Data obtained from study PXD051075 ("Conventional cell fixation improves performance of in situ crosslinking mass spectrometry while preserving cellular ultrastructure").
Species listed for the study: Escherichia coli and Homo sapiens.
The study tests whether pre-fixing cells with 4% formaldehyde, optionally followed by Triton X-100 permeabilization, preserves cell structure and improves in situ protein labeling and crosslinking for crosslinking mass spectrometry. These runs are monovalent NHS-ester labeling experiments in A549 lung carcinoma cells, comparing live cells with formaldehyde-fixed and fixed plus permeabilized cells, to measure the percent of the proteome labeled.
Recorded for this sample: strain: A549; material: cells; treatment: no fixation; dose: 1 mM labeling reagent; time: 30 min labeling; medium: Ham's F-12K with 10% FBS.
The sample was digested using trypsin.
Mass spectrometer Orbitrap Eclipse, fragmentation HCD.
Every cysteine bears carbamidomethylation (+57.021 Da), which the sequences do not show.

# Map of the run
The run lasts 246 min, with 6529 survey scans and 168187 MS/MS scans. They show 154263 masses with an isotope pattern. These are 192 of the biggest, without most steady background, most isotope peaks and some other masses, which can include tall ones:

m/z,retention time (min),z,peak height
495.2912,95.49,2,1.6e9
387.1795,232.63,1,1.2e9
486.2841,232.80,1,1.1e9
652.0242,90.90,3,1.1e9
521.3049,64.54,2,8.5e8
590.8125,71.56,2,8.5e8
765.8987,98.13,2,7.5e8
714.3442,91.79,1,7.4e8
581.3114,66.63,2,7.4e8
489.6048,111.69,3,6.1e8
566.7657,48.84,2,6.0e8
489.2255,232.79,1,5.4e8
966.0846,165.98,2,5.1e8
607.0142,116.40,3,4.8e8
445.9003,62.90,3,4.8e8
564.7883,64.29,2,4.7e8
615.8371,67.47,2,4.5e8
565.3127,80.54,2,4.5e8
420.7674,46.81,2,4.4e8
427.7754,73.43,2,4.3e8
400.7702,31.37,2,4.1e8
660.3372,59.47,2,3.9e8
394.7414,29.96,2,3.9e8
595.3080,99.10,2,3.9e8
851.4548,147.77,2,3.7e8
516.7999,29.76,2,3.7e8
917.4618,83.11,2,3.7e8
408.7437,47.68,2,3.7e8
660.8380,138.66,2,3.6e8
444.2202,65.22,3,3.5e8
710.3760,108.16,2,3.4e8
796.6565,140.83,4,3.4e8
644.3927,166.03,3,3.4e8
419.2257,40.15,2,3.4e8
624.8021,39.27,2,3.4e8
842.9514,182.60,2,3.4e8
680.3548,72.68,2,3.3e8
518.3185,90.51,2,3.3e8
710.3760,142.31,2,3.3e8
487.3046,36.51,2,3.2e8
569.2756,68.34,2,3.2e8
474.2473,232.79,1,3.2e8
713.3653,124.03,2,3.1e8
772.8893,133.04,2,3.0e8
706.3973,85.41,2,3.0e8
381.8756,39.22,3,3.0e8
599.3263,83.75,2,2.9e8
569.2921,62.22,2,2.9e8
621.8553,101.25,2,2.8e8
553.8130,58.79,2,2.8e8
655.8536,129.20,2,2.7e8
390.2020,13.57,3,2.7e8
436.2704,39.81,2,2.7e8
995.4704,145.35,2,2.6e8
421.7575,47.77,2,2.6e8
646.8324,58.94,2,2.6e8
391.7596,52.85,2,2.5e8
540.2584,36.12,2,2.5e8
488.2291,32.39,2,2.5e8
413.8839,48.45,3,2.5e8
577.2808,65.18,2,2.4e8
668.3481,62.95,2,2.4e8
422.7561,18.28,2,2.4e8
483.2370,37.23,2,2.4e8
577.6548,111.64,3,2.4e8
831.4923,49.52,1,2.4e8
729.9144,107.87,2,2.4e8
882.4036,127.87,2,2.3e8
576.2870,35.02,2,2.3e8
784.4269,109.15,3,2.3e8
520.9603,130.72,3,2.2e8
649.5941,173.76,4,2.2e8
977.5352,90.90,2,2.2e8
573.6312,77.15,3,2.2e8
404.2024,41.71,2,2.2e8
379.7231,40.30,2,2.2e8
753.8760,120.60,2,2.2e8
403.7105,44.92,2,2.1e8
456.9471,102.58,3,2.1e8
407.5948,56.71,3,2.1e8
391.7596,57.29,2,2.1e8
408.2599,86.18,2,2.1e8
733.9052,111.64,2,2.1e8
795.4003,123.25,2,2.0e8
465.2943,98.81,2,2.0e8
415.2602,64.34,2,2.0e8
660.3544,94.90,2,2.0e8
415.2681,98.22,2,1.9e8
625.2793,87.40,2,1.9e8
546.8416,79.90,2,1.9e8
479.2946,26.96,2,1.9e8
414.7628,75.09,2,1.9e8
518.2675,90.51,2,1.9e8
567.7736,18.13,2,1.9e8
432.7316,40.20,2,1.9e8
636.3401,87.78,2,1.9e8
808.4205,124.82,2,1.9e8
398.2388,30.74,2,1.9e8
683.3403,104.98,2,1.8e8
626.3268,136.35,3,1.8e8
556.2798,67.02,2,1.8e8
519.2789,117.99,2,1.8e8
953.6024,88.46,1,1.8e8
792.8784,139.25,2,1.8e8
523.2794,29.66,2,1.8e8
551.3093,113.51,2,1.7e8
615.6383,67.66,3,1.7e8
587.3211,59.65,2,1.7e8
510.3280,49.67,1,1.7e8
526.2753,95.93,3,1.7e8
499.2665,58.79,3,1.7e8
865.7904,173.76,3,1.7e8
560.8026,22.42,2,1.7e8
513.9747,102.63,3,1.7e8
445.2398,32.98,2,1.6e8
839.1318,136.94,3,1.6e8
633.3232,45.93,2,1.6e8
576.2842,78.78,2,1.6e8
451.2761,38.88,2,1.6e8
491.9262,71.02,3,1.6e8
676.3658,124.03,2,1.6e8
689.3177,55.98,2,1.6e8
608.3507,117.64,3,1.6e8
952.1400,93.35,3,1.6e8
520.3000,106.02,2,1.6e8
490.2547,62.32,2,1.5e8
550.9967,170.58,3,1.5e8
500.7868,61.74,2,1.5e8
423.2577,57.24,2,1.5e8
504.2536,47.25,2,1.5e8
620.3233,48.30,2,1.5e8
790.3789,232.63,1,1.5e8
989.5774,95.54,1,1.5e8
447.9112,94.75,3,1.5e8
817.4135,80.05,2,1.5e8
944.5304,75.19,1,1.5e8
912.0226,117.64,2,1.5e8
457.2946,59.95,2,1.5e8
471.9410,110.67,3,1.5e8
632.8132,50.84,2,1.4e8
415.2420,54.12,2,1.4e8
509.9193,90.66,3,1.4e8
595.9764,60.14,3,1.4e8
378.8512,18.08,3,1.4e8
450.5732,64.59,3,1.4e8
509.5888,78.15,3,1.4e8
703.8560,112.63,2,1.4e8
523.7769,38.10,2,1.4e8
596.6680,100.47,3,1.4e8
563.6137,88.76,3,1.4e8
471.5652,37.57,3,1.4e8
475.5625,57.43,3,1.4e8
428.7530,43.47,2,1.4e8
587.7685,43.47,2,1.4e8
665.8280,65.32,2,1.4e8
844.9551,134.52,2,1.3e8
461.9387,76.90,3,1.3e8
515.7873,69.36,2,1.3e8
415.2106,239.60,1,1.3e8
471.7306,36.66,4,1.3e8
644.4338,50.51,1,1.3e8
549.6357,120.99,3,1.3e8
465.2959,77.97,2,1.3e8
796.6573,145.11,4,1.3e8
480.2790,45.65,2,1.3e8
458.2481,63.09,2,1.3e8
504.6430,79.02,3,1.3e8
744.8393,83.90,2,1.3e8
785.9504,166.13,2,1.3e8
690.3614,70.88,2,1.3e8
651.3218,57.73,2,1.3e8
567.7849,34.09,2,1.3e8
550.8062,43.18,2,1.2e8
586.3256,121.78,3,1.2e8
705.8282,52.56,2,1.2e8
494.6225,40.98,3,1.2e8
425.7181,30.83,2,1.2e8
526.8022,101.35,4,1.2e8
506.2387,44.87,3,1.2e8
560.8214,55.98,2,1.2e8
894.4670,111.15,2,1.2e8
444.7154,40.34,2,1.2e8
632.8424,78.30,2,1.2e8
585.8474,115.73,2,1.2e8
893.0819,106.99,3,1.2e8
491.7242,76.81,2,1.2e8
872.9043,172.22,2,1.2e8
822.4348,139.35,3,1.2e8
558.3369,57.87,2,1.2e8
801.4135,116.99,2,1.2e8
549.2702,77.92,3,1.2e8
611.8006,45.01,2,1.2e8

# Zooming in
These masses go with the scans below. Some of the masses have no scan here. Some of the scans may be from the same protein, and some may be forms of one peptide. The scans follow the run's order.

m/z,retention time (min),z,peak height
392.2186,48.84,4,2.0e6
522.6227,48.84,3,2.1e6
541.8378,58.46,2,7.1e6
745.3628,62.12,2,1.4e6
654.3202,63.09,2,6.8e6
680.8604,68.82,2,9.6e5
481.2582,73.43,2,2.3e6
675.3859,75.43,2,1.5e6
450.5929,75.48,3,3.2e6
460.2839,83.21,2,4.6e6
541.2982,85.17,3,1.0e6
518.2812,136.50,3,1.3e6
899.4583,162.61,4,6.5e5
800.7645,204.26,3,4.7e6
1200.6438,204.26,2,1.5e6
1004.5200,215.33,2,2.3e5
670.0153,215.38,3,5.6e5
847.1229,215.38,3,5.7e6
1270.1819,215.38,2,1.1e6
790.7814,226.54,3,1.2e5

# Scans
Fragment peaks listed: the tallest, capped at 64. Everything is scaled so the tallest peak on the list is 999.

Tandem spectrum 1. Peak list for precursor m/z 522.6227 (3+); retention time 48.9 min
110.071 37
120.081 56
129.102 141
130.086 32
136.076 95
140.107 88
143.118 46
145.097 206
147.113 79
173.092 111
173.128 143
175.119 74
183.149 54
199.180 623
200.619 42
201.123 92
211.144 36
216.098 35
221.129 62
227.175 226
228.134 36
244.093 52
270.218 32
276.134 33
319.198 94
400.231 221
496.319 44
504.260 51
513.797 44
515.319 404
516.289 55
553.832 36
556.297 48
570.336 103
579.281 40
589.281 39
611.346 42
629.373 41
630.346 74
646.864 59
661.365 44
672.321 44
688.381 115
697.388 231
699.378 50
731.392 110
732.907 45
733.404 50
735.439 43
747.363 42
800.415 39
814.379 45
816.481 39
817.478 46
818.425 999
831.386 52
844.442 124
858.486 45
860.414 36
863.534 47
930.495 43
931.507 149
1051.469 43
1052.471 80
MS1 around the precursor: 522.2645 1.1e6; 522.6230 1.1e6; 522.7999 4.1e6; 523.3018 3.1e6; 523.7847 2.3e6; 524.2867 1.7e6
Explained peaks: 120.08 imm F | 129.10 y1-H2O | 130.09 y1-NH3 | 145.10 a2 | 147.11 y1 | 173.09 b2 | 496.32 y8²⁺ | 553.83 y9²⁺ | 611.35 y10²⁺ | 646.86 y11²⁺ | 688.38 y12-H2O²⁺ | 697.39 y12²⁺ | 732.91 y13²⁺ | 733.40 y13²⁺ isotope | 735.44 y6 | 863.53 y7
Proposed peptides:
* TATADDKKLQFSLK 0.99
Source protein: Transcription factor BTF3 (BTF3, P20290)
Probable second peptide in the scan: LLSTDPVTAK/2 at m/z 522.80, with 227.18 b2 | 319.20 y3 | 515.32 y5 | 630.35 y6 | 731.39 y7 | 818.43 y8 | 931.51 y9

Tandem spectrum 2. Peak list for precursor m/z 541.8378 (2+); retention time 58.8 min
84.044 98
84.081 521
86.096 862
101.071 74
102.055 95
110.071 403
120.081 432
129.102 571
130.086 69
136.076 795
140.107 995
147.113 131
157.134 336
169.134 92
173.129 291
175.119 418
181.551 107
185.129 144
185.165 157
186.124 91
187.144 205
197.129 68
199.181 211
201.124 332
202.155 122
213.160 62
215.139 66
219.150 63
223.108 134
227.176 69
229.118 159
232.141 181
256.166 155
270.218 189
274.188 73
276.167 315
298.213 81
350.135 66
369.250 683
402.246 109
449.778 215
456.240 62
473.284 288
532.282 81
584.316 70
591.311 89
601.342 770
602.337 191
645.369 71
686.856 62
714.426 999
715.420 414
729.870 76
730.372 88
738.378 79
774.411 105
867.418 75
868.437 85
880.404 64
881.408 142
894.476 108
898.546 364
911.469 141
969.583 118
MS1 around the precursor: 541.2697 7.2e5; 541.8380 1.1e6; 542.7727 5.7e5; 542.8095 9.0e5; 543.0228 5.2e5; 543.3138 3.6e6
Explained peaks: 84.04 imm Q-NH3 | 86.10 imm L/I | 101.07 imm Q | 157.13 a2 | 175.12 y1 | 185.13 b2 | 274.19 y2 | 369.25 b3 | 402.25 y3 | 449.78 y7²⁺ | 473.28 y4 | 584.32 y5-NH3 | 601.34 y5 | 714.43 y6 | 898.55 y7 | 969.58 y8
Proposed peptides:
* LAK(prop)LQAQVR 0.90
Source protein: Transcription factor BTF3 (BTF3, P20290) (or a close relative)

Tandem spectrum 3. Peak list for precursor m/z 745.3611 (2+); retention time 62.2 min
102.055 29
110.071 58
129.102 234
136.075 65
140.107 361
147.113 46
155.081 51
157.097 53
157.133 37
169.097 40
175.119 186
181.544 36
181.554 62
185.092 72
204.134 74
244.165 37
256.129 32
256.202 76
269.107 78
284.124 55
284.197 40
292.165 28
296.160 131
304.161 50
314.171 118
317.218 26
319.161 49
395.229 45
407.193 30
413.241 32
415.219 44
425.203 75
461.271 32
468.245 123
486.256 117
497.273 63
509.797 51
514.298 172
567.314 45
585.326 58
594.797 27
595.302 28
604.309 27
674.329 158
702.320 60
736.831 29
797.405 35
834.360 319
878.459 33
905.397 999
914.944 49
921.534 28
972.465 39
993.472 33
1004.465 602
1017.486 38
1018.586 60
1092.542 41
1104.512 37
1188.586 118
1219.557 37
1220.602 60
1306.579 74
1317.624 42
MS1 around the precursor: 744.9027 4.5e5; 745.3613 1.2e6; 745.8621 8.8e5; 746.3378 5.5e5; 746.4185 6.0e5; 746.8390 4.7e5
Explained peaks: 102.06 imm E | 155.08 b2-H2O | 175.12 y1 | 256.20 internal-K(prop)V-CO | 284.12 b3-H2O | 284.20 internal-K(prop)V | 296.16 internal-EK(prop)-H2O | 304.16 y2 | 314.17 internal-EK(prop) | 395.23 internal-EK(prop)V-H2O | 413.24 internal-EK(prop)V | 415.22 internal-TEK(prop) | 468.25 b4-H2O | 486.26 b4 | 497.27 y4-NH3 | 514.30 y4 | 567.31 b5-H2O | 585.33 b5 | 594.80 y9²⁺ | 595.30 y9²⁺ isotope | 674.33 y5 | 834.36 y6 | 905.40 y7 | 1004.47 y8 | 1188.59 y9 | 1317.62 y10
Proposed peptides:
* ATEK(prop)VACCPLER 0.90
Source protein: Condensin complex subunit 1 (NCAPD2, Q15021)

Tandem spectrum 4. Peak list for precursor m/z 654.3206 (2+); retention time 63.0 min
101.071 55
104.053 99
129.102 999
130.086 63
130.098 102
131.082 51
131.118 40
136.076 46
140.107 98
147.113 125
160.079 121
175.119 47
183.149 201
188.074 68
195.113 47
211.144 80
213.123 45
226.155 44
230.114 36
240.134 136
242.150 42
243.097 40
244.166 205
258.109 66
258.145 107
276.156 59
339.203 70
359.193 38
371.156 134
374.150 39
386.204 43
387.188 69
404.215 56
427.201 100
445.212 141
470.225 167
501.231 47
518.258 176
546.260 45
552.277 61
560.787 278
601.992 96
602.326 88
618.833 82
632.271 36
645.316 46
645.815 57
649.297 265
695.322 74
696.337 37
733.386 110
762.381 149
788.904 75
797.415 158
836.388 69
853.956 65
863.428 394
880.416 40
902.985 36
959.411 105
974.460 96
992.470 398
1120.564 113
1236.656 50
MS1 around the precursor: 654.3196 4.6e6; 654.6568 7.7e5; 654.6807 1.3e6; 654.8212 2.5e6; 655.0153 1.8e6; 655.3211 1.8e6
Explained peaks: 101.07 imm Q | 104.05 imm M | 129.10 y1-H2O | 130.09 y1-NH3 | 147.11 y1 | 258.15 y2-H2O | 276.16 y2 | 374.15 internal-MNQ | 386.20 y3-H2O | 387.19 y3-NH3 | 404.22 y3 | 427.20 b3-H2O | 445.21 b3 | 501.23 y4-NH3 | 518.26 y4 | 546.26 b4 | 632.27 y5-NH3 | 645.32 p-H2O²⁺ | 645.82 p-H2O²⁺ isotope | 649.30 y5 | 762.38 y6 | 863.43 y7 | 974.46 y8-H2O | 992.47 y8
Proposed peptides:
* MK(prop)ETIMNQEK 0.90
Source protein: Transcription factor BTF3 (BTF3, P20290)

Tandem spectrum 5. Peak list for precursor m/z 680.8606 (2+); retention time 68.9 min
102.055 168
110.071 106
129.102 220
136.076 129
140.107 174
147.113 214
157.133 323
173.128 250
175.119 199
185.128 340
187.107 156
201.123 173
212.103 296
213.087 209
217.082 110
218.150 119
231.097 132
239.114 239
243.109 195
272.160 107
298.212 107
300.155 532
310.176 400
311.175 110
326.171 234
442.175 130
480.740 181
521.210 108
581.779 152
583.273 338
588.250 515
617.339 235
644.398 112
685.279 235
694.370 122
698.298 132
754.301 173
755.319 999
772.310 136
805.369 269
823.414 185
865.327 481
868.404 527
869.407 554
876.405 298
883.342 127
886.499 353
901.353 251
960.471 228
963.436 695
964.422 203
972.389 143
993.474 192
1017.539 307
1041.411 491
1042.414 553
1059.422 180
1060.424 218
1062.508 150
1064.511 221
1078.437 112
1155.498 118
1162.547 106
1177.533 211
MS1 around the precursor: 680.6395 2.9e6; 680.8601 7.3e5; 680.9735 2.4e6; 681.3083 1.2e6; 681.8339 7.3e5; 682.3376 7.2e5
Explained peaks: 102.06 a1 | 129.10 y1-H2O | 147.11 y1 | 201.12 y2-NH3 | 213.09 b2-H2O | 218.15 y2 | 231.10 b2 | 326.17 b3-H2O | 644.40 y5 | 886.50 y7 | 1017.54 y8
Proposed peptides:
* ETIMNQEK(prop)LAK 0.40
Source protein: Transcription factor BTF3 (BTF3, P20290), if the peptide is right

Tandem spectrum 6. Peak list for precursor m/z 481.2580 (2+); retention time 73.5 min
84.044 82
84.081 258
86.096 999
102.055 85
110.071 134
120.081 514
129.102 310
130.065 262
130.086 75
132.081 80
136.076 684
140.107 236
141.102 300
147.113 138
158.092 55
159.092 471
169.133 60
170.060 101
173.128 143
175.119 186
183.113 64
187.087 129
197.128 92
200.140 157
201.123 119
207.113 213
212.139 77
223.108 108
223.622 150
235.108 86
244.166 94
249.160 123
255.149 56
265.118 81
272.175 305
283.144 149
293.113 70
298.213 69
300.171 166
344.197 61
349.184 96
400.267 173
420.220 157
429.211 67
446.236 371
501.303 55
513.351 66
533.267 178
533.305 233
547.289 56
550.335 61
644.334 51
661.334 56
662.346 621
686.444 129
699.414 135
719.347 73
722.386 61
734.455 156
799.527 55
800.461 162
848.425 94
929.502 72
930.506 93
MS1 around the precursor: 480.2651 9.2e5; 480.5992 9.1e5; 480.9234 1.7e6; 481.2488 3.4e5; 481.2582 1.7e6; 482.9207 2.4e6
Explained peaks: 84.04 imm E-H2O | 86.10 imm L/I | 102.06 imm E | 158.09 y1-NH3 | 159.09 imm W | 175.12 y1 | 272.18 a2 | 300.17 b2 | 420.22 y4 | 429.21 b3 | 533.31 y5 | 644.33 y6-H2O | 662.35 y6 | 848.43 y7
Proposed peptides:
* LWEISTGR 0.99
Source protein: Cleavage stimulation factor subunit 1 (CSTF1, Q05048)
Probable second peptide in the scan: LSFYETGEIPRK/3 at m/z 480.59, with 147.11 y1 | 201.12 b2 | 400.27 y3 | 513.35 y4 | 699.41 y6 | 800.46 y7 | 929.50 y8

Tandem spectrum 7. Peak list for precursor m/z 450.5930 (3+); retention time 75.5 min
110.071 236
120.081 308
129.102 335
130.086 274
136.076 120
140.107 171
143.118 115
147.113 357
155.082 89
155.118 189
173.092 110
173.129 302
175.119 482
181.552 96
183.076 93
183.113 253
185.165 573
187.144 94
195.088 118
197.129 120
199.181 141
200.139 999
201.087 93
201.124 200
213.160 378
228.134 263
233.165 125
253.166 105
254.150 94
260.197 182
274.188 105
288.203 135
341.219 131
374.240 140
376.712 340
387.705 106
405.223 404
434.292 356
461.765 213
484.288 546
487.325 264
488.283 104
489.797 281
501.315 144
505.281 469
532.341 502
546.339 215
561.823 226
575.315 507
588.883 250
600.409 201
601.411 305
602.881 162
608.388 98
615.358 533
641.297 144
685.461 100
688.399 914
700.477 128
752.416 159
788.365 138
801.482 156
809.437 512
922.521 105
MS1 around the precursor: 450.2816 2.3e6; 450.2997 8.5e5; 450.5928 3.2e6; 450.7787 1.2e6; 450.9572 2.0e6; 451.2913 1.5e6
Explained peaks: 110.07 imm H | 175.12 y1 | 200.14 a2 | 228.13 b2 | 274.19 y2 | 341.22 b3 | 376.71 y6²⁺ | 405.22 y7²⁺ | 461.77 y8²⁺ | 484.29 y4-NH3 | 501.32 y4 | 505.28 y9²⁺ | 561.82 y10²⁺ | 615.36 y5 | 752.42 y6 | 809.44 y7 | 922.52 y8
Proposed peptides:
* NLLSLGHNNIVR 0.99
Source protein: Cleavage stimulation factor subunit 1 (CSTF1, Q05048)
Probable second peptide in the scan: VLLSALER/2 at m/z 450.78, with 213.16 b2 | 488.28 y4 | 575.32 y5 | 688.40 y6 | 801.48 y7

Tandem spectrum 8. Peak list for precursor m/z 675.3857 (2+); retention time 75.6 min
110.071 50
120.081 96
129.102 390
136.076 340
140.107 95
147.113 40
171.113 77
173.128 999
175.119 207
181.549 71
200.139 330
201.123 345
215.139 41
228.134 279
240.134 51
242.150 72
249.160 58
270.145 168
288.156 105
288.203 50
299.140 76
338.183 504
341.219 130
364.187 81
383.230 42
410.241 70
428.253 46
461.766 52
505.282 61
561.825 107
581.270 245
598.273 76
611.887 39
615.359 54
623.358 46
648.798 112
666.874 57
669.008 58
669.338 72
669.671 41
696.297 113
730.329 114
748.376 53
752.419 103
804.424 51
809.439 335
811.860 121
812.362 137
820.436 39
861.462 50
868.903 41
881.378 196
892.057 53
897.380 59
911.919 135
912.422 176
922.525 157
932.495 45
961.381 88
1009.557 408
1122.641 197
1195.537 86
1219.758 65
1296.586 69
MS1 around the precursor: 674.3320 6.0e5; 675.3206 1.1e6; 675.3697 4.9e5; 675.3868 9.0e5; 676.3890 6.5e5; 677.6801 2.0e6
The same neutral mass as scan 7, in a different charge state and at about the same time. Recurring here: scan 7's y1, y5, y6, y7, y8, y8²⁺, y9²⁺ and y10²⁺.
Explained peaks: 110.07 imm H | 175.12 y1 | 200.14 a2 | 228.13 b2 | 341.22 b3 | 410.24 b4-H2O | 428.25 b4 | 461.77 y8²⁺ | 505.28 y9²⁺ | 561.83 y10²⁺ | 615.36 y5 | 666.87 p-NH3²⁺ | 752.42 y6 | 809.44 y7 | 922.53 y8 | 1009.56 y9 | 1122.64 y10
Proposed peptides:
* NLLSLGHNNIVR 0.99
Source protein: Cleavage stimulation factor subunit 1 (CSTF1, Q05048)

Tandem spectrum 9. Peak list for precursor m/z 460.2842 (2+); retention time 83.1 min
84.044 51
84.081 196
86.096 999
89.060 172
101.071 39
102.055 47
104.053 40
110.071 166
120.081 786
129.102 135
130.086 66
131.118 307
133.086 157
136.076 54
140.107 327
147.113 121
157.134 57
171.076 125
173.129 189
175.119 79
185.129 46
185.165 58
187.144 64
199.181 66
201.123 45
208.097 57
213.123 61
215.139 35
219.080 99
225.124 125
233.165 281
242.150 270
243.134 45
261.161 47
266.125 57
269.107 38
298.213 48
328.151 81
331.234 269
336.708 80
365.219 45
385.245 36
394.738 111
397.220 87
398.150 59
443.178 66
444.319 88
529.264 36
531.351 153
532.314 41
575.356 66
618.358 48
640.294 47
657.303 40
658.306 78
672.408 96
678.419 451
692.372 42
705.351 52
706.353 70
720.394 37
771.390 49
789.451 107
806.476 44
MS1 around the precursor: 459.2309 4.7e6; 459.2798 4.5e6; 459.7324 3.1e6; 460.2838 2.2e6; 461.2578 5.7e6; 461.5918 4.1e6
Explained peaks: 84.04 imm Q-NH3 | 84.08 imm K-NH3 | 86.10 imm L/I | 101.07 imm Q | 120.08 imm F | 129.10 y1-H2O | 130.09 y1-NH3 | 147.11 y1 | 173.13 internal-SL-CO | 201.12 internal-SL | 225.12 b2-NH3 | 242.15 b2 | 298.21 internal-LK(prop) | 331.23 y2 | 385.25 internal-SLK(prop) | 394.74 y6-H2O²⁺ | 444.32 y3 | 531.35 y4 | 532.31 internal-FSLK(prop) | 678.42 y5 | 789.45 y6-NH3 | 806.48 y6
Proposed peptides:
* LQFSLK(prop)K 0.90
Source protein: Transcription factor BTF3 (BTF3, P20290)

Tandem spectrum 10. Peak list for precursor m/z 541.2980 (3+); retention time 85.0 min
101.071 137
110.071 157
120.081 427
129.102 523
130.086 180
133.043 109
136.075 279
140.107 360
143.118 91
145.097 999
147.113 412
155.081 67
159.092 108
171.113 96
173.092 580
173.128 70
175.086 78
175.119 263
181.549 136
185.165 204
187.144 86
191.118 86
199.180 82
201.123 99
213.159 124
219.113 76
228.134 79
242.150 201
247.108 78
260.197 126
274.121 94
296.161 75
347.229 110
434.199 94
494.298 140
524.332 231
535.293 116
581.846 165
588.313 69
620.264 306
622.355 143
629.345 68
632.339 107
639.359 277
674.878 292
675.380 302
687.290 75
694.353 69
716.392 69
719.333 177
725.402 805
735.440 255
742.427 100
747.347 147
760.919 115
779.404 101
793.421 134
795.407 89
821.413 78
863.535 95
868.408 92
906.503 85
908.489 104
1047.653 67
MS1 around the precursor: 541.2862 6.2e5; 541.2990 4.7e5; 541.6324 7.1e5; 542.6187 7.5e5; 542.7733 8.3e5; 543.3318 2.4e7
Relative to scan 1, the neutral mass is about 56.03 Da heavier. Recurring here: scan 1's b2, y1, y6 and y7. Shifted by that mass, divided by the ion's charge: scan 1's y8²⁺ to 524.33, y9²⁺ to 581.85, y10²⁺ to 639.36, y11²⁺ to 674.88, y12²⁺ to 725.40.
Explained peaks: 101.07 imm Q | 120.08 imm F | 129.10 y1-H2O | 130.09 y1-NH3 | 145.10 a2 | 147.11 y1 | 155.08 b2-H2O | 173.09 b2 | 173.13 internal-SL-CO | 201.12 internal-SL | 242.15 internal-LQ | 260.20 y2 | 347.23 y3 | 494.30 y4 | 524.33 y8²⁺ | 535.29 p-H2O³⁺ | 581.85 y9²⁺ | 622.36 y5 | 639.36 y10²⁺ | 674.88 y11²⁺ | 675.38 y11²⁺ isotope | 716.39 y12-H2O²⁺ | 725.40 y12²⁺ | 735.44 y6 | 760.92 y13²⁺ | 863.54 y7 | 1047.65 y8
Proposed peptides:
* TATADDK(prop)KLQFSLK 0.85
Source protein: Transcription factor BTF3 (BTF3, P20290)

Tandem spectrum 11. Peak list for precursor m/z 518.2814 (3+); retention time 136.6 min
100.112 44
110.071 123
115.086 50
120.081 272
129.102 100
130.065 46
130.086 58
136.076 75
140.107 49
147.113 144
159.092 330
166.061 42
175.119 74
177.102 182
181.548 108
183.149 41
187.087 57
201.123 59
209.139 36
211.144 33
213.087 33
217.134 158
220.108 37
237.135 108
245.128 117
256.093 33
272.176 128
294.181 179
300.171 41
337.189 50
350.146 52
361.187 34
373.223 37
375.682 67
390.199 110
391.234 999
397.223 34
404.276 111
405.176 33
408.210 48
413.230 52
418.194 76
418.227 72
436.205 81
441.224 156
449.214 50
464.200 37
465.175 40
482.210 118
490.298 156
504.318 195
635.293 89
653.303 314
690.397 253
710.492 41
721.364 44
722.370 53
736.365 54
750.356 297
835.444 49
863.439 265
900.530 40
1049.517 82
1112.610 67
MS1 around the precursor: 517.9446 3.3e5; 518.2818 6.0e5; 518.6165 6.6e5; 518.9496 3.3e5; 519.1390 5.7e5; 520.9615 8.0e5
Explained peaks: 110.07 imm H | 120.08 imm F | 129.10 y1-H2O | 130.09 y1-NH3 | 147.11 y1 | 159.09 imm W | 177.10 a2 | 183.15 internal-PL-CO | 187.09 b2-H2O | 209.14 internal-VH-CO | 211.14 internal-PL | 213.09 internal-PD | 217.13 internal-PF-CO | 237.14 internal-VH | 245.13 internal-PF | 272.18 internal-LW-CO | 294.18 y2 | 300.17 internal-LW | 337.19 y5-NH3²⁺ | 350.15 internal-HPD | 373.22 y3-H2O | 375.68 b7²⁺ | 391.23 y3 | 397.22 internal-PLW | 413.23 a4 | 441.22 b4 | 449.21 internal-VHPD | 504.32 y4 | 635.29 b6-H2O | 653.30 b6 | 690.40 y5 | 750.36 b7 | 835.44 a8 | 863.44 b8 | 900.53 y7 | 1049.52 b9 | 1112.61 y9
Proposed peptides:
* GFVHPDPLWIPFK 0.99
Source protein: Condensin complex subunit 1 (NCAPD2, Q15021)

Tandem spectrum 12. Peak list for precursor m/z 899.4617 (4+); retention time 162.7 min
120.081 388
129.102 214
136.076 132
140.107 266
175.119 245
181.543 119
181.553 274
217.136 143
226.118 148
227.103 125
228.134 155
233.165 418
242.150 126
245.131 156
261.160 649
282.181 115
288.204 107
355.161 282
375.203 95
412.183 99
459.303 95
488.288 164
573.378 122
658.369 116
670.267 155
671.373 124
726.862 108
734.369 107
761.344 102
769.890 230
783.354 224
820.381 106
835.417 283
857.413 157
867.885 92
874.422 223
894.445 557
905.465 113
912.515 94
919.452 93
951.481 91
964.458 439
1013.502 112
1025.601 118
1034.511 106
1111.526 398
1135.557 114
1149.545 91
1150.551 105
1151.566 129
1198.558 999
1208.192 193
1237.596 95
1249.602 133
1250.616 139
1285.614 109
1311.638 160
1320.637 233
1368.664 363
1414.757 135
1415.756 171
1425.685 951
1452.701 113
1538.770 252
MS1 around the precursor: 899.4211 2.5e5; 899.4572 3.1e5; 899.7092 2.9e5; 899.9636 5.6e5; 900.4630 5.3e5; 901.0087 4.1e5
Explained peaks: 175.12 y1 | 459.30 y4 | 671.37 b6 | 857.41 y23³⁺ | 894.45 y16²⁺ | 905.47 y8 | 912.52 b8 | 1025.60 b9 | 1034.51 y9 | 1135.56 y10 | 1249.60 y11 | 1285.61 y23²⁺ | 1320.64 y12
Proposed peptides:
* STLQQLLQLPQGEEEIPEQIANTETTEDVKGR 0.90
Source protein: Condensin complex subunit 1 (NCAPD2, Q15021)

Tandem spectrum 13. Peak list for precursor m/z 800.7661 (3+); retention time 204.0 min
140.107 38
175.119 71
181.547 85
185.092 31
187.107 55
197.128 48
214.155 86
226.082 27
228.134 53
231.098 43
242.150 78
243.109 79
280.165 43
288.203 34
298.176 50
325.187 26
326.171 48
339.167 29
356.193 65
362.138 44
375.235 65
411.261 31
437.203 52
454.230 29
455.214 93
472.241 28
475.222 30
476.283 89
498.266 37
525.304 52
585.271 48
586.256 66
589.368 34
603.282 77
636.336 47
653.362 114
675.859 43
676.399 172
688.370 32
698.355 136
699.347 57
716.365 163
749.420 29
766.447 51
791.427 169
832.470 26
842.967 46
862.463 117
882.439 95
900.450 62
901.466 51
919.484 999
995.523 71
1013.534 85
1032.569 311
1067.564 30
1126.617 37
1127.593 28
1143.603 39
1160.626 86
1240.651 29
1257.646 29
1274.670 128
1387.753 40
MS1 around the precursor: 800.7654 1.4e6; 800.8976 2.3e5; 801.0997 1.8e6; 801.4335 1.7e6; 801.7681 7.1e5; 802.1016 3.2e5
Explained peaks: 175.12 y1 | 185.09 internal-PS | 214.16 a2 | 228.13 internal-LN | 231.10 internal-TE | 242.15 b2 | 243.11 internal-NQ | 280.17 internal-LPS-H2O | 288.20 y2 | 298.18 internal-LPS | 325.19 b3-H2O | 326.17 b3-NH3 | 356.19 internal-LNQ | 362.14 internal-TEM | 375.24 y3 | 411.26 internal-LPSI | 454.23 b4-H2O | 455.21 b4-NH3 | 472.24 b4 | 475.22 internal-LTEM | 476.28 y4 | 525.30 internal-PSILN | 585.27 b5-H2O | 586.26 b5-NH3 | 589.37 y5 | 603.28 b5 | 653.36 internal-PSILNQ | 676.40 y6 | 688.37 a6 | 698.36 b6-H2O | 716.37 b6 | 791.43 y7 | 842.97 y16²⁺ | 862.46 y8 | 882.44 b8-H2O | 900.45 b8 | 901.47 y9-H2O | 919.48 y9 | 995.52 b9-H2O | 1013.53 b9 | 1032.57 y10 | 1126.62 b10 | 1143.60 y11-NH3 | 1160.63 y11 | 1240.65 b11 | 1257.65 y12-NH3 | 1274.67 y12 | 1387.75 y13
Proposed peptides:
* QLTEMLPSILNQLGADSLTSLR 0.99
Source protein: Transcription factor BTF3 (BTF3, P20290)

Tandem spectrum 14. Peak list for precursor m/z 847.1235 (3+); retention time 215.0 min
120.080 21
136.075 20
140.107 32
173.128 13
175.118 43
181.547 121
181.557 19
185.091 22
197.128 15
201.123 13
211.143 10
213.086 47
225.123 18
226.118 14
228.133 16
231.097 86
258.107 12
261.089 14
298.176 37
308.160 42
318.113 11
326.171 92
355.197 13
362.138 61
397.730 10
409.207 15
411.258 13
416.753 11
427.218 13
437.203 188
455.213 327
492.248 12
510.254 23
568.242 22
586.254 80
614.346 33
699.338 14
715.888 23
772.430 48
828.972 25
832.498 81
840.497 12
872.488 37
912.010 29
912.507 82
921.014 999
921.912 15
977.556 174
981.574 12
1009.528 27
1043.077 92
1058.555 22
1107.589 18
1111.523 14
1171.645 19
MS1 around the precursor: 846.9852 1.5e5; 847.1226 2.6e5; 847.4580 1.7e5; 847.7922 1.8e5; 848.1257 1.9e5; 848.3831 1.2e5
Explained peaks: 173.13 internal-SI-CO | 175.12 y1 | 185.09 internal-PS | 197.13 a2 | 201.12 internal-SI | 211.14 internal-LP | 213.09 internal-TE-H2O | 225.12 b2 | 228.13 internal-LN | 231.10 internal-TE | 261.09 internal-EM | 298.18 a3 | 308.16 b3-H2O | 326.17 b3 | 362.14 internal-TEM | 411.26 internal-LPSI | 416.75 y7²⁺ | 427.22 a4 | 437.20 b4-H2O | 455.21 b4 | 568.24 b5-H2O | 586.25 b5 | 699.34 b6 | 715.89 y13²⁺ | 772.43 y14²⁺ | 828.97 y15²⁺ | 832.50 y7 | 872.49 y16²⁺ | 912.01 y17-H2O²⁺ | 912.51 y17-NH3²⁺ | 921.01 y17²⁺ | 977.56 y18²⁺ | 1043.08 y19²⁺ | 1058.56 y10-NH3 | 1107.59 y20²⁺ | 1171.65 y11-NH3
Proposed peptides:
* (pyro)-QLTEMLPSILNQLGADSLTSLRR 0.99
Source protein: Transcription factor BTF3 (BTF3, P20290)

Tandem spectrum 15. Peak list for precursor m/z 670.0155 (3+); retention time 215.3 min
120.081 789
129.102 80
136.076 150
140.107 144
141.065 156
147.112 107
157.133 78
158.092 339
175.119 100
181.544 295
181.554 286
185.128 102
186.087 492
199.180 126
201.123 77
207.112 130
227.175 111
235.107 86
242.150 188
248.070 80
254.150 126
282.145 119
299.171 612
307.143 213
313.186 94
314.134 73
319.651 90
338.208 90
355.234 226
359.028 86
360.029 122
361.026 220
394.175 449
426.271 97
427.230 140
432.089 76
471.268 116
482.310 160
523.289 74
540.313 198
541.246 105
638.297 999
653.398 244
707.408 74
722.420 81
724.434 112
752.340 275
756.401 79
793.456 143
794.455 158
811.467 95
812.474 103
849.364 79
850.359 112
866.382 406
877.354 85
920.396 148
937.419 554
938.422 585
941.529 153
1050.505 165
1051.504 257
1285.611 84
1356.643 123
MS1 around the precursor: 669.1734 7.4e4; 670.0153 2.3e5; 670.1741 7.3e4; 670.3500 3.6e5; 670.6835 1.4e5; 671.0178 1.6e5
Explained peaks: 120.08 imm F | 129.10 y1-H2O | 147.11 y1 | 157.13 internal-AI-CO | 158.09 a2 | 185.13 internal-AI | 186.09 b2 | 199.18 internal-LL-CO | 207.11 internal-SF-CO | 227.18 internal-LL | 235.11 internal-SF | 242.15 internal-IQ | 248.07 internal-SC | 282.15 b3-NH3 | 299.17 b3 | 307.14 y2 | 313.19 internal-AIQ | 319.65 y5²⁺ | 355.23 internal-IQL | 394.18 y3 | 426.27 internal-AIQL | 427.23 b4 | 523.29 b5-NH3 | 540.31 b5 | 541.25 y4 | 638.30 y5 | 653.40 b6 | 707.41 b7-NH3 | 724.43 b7 | 752.34 y6 | 793.46 b8-H2O | 811.47 b8 | 849.36 y7-NH3 | 866.38 y7 | 920.40 y8-NH3 | 937.42 y8 | 938.42 y8 isotope | 1050.51 y9
Proposed peptides:
* NAIQLLASFLANNPFSCK 0.99
Source protein: Condensin complex subunit 1 (NCAPD2, Q15021)

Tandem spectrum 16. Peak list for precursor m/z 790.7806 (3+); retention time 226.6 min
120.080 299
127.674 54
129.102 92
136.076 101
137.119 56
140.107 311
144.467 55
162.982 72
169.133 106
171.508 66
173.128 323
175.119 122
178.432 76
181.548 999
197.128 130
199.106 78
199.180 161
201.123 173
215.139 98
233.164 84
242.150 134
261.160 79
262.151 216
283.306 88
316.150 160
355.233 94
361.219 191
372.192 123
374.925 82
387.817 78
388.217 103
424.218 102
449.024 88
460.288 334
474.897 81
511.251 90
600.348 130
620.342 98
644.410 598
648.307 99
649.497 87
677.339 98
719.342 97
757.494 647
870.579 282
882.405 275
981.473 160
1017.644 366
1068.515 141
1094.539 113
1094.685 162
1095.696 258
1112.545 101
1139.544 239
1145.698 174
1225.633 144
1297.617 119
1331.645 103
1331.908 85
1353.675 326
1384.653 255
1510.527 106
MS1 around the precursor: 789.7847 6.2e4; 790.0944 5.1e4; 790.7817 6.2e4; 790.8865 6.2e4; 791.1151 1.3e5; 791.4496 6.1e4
Explained peaks: 120.08 imm F | 173.13 a2 | 175.12 y1 | 197.13 internal-TL-H2O | 201.12 b2 | 215.14 internal-TL | 233.16 internal-FL-CO | 242.15 internal-LQ | 261.16 internal-FL | 262.15 y2 | 316.15 b3 | 355.23 internal-GLK(prop) | 361.22 y3 | 460.29 y4 | 644.41 y5 | 757.49 y6 | 870.58 y7 | 1017.64 y8 | 1094.54 b10-H2O | 1112.55 b10 | 1145.70 y9 | 1225.63 b11
Proposed peptides:
* SIDPGLK(prop)EDTLQFLIK(prop)VVSR 0.80
Source protein: Condensin complex subunit 1 (NCAPD2, Q15021), if the peptide is right

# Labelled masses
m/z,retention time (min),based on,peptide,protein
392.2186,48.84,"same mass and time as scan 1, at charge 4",TATADDKKLQFSLK,BTF3
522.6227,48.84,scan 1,TATADDKKLQFSLK,BTF3
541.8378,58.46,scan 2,LAK(prop)LQAQVR,BTF3 (or a close relative)
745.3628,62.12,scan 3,ATEK(prop)VACCPLER,NCAPD2
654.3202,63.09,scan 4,MK(prop)ETIMNQEK,BTF3
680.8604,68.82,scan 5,ETIMNQEK(prop)LAK (only a guess),"BTF3, if the peptide is right"
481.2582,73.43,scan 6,LWEISTGR,CSTF1
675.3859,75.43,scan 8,NLLSLGHNNIVR,CSTF1
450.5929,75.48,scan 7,NLLSLGHNNIVR,CSTF1
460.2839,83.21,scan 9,LQFSLK(prop)K,BTF3
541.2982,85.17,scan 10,TATADDK(prop)KLQFSLK,BTF3
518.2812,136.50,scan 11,GFVHPDPLWIPFK,NCAPD2
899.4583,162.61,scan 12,STLQQLLQLPQGEEEIPEQIANTETTEDVKGR,NCAPD2
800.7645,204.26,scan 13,QLTEMLPSILNQLGADSLTSLR,BTF3
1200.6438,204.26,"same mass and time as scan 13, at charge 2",QLTEMLPSILNQLGADSLTSLR,BTF3
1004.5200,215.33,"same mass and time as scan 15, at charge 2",NAIQLLASFLANNPFSCK,NCAPD2
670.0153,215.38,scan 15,NAIQLLASFLANNPFSCK,NCAPD2
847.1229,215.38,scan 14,(pyro)-QLTEMLPSILNQLGADSLTSLRR,BTF3
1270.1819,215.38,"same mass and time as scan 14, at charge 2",(pyro)-QLTEMLPSILNQLGADSLTSLRR,BTF3
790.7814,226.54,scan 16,SIDPGLK(prop)EDTLQFLIK(prop)VVSR (uncertain),"NCAPD2, if the peptide is right"

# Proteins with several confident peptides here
- Scans 1, 2, 4, 9, 10, 13 and 14: 6 peptides of Transcription factor BTF3 (BTF3, P20290). These scans cover residues 45-63, 80-94 and 142-164 of its 206 residues. 1 of the peptides could also come from a close relative. Scan 5 may belong here too.
- Scans 3, 11, 12 and 15: 4 peptides of Condensin complex subunit 1 (NCAPD2, Q15021). These scans cover residues 423-440, 488-519, 760-771 and 856-868 of its 1401 residues. Scan 16 may belong here too.
- Scans 6, 7 and 8: 2 peptides of Cleavage stimulation factor subunit 1 (CSTF1, Q05048). These scans cover residues 332-339 and 390-401 of its 431 residues.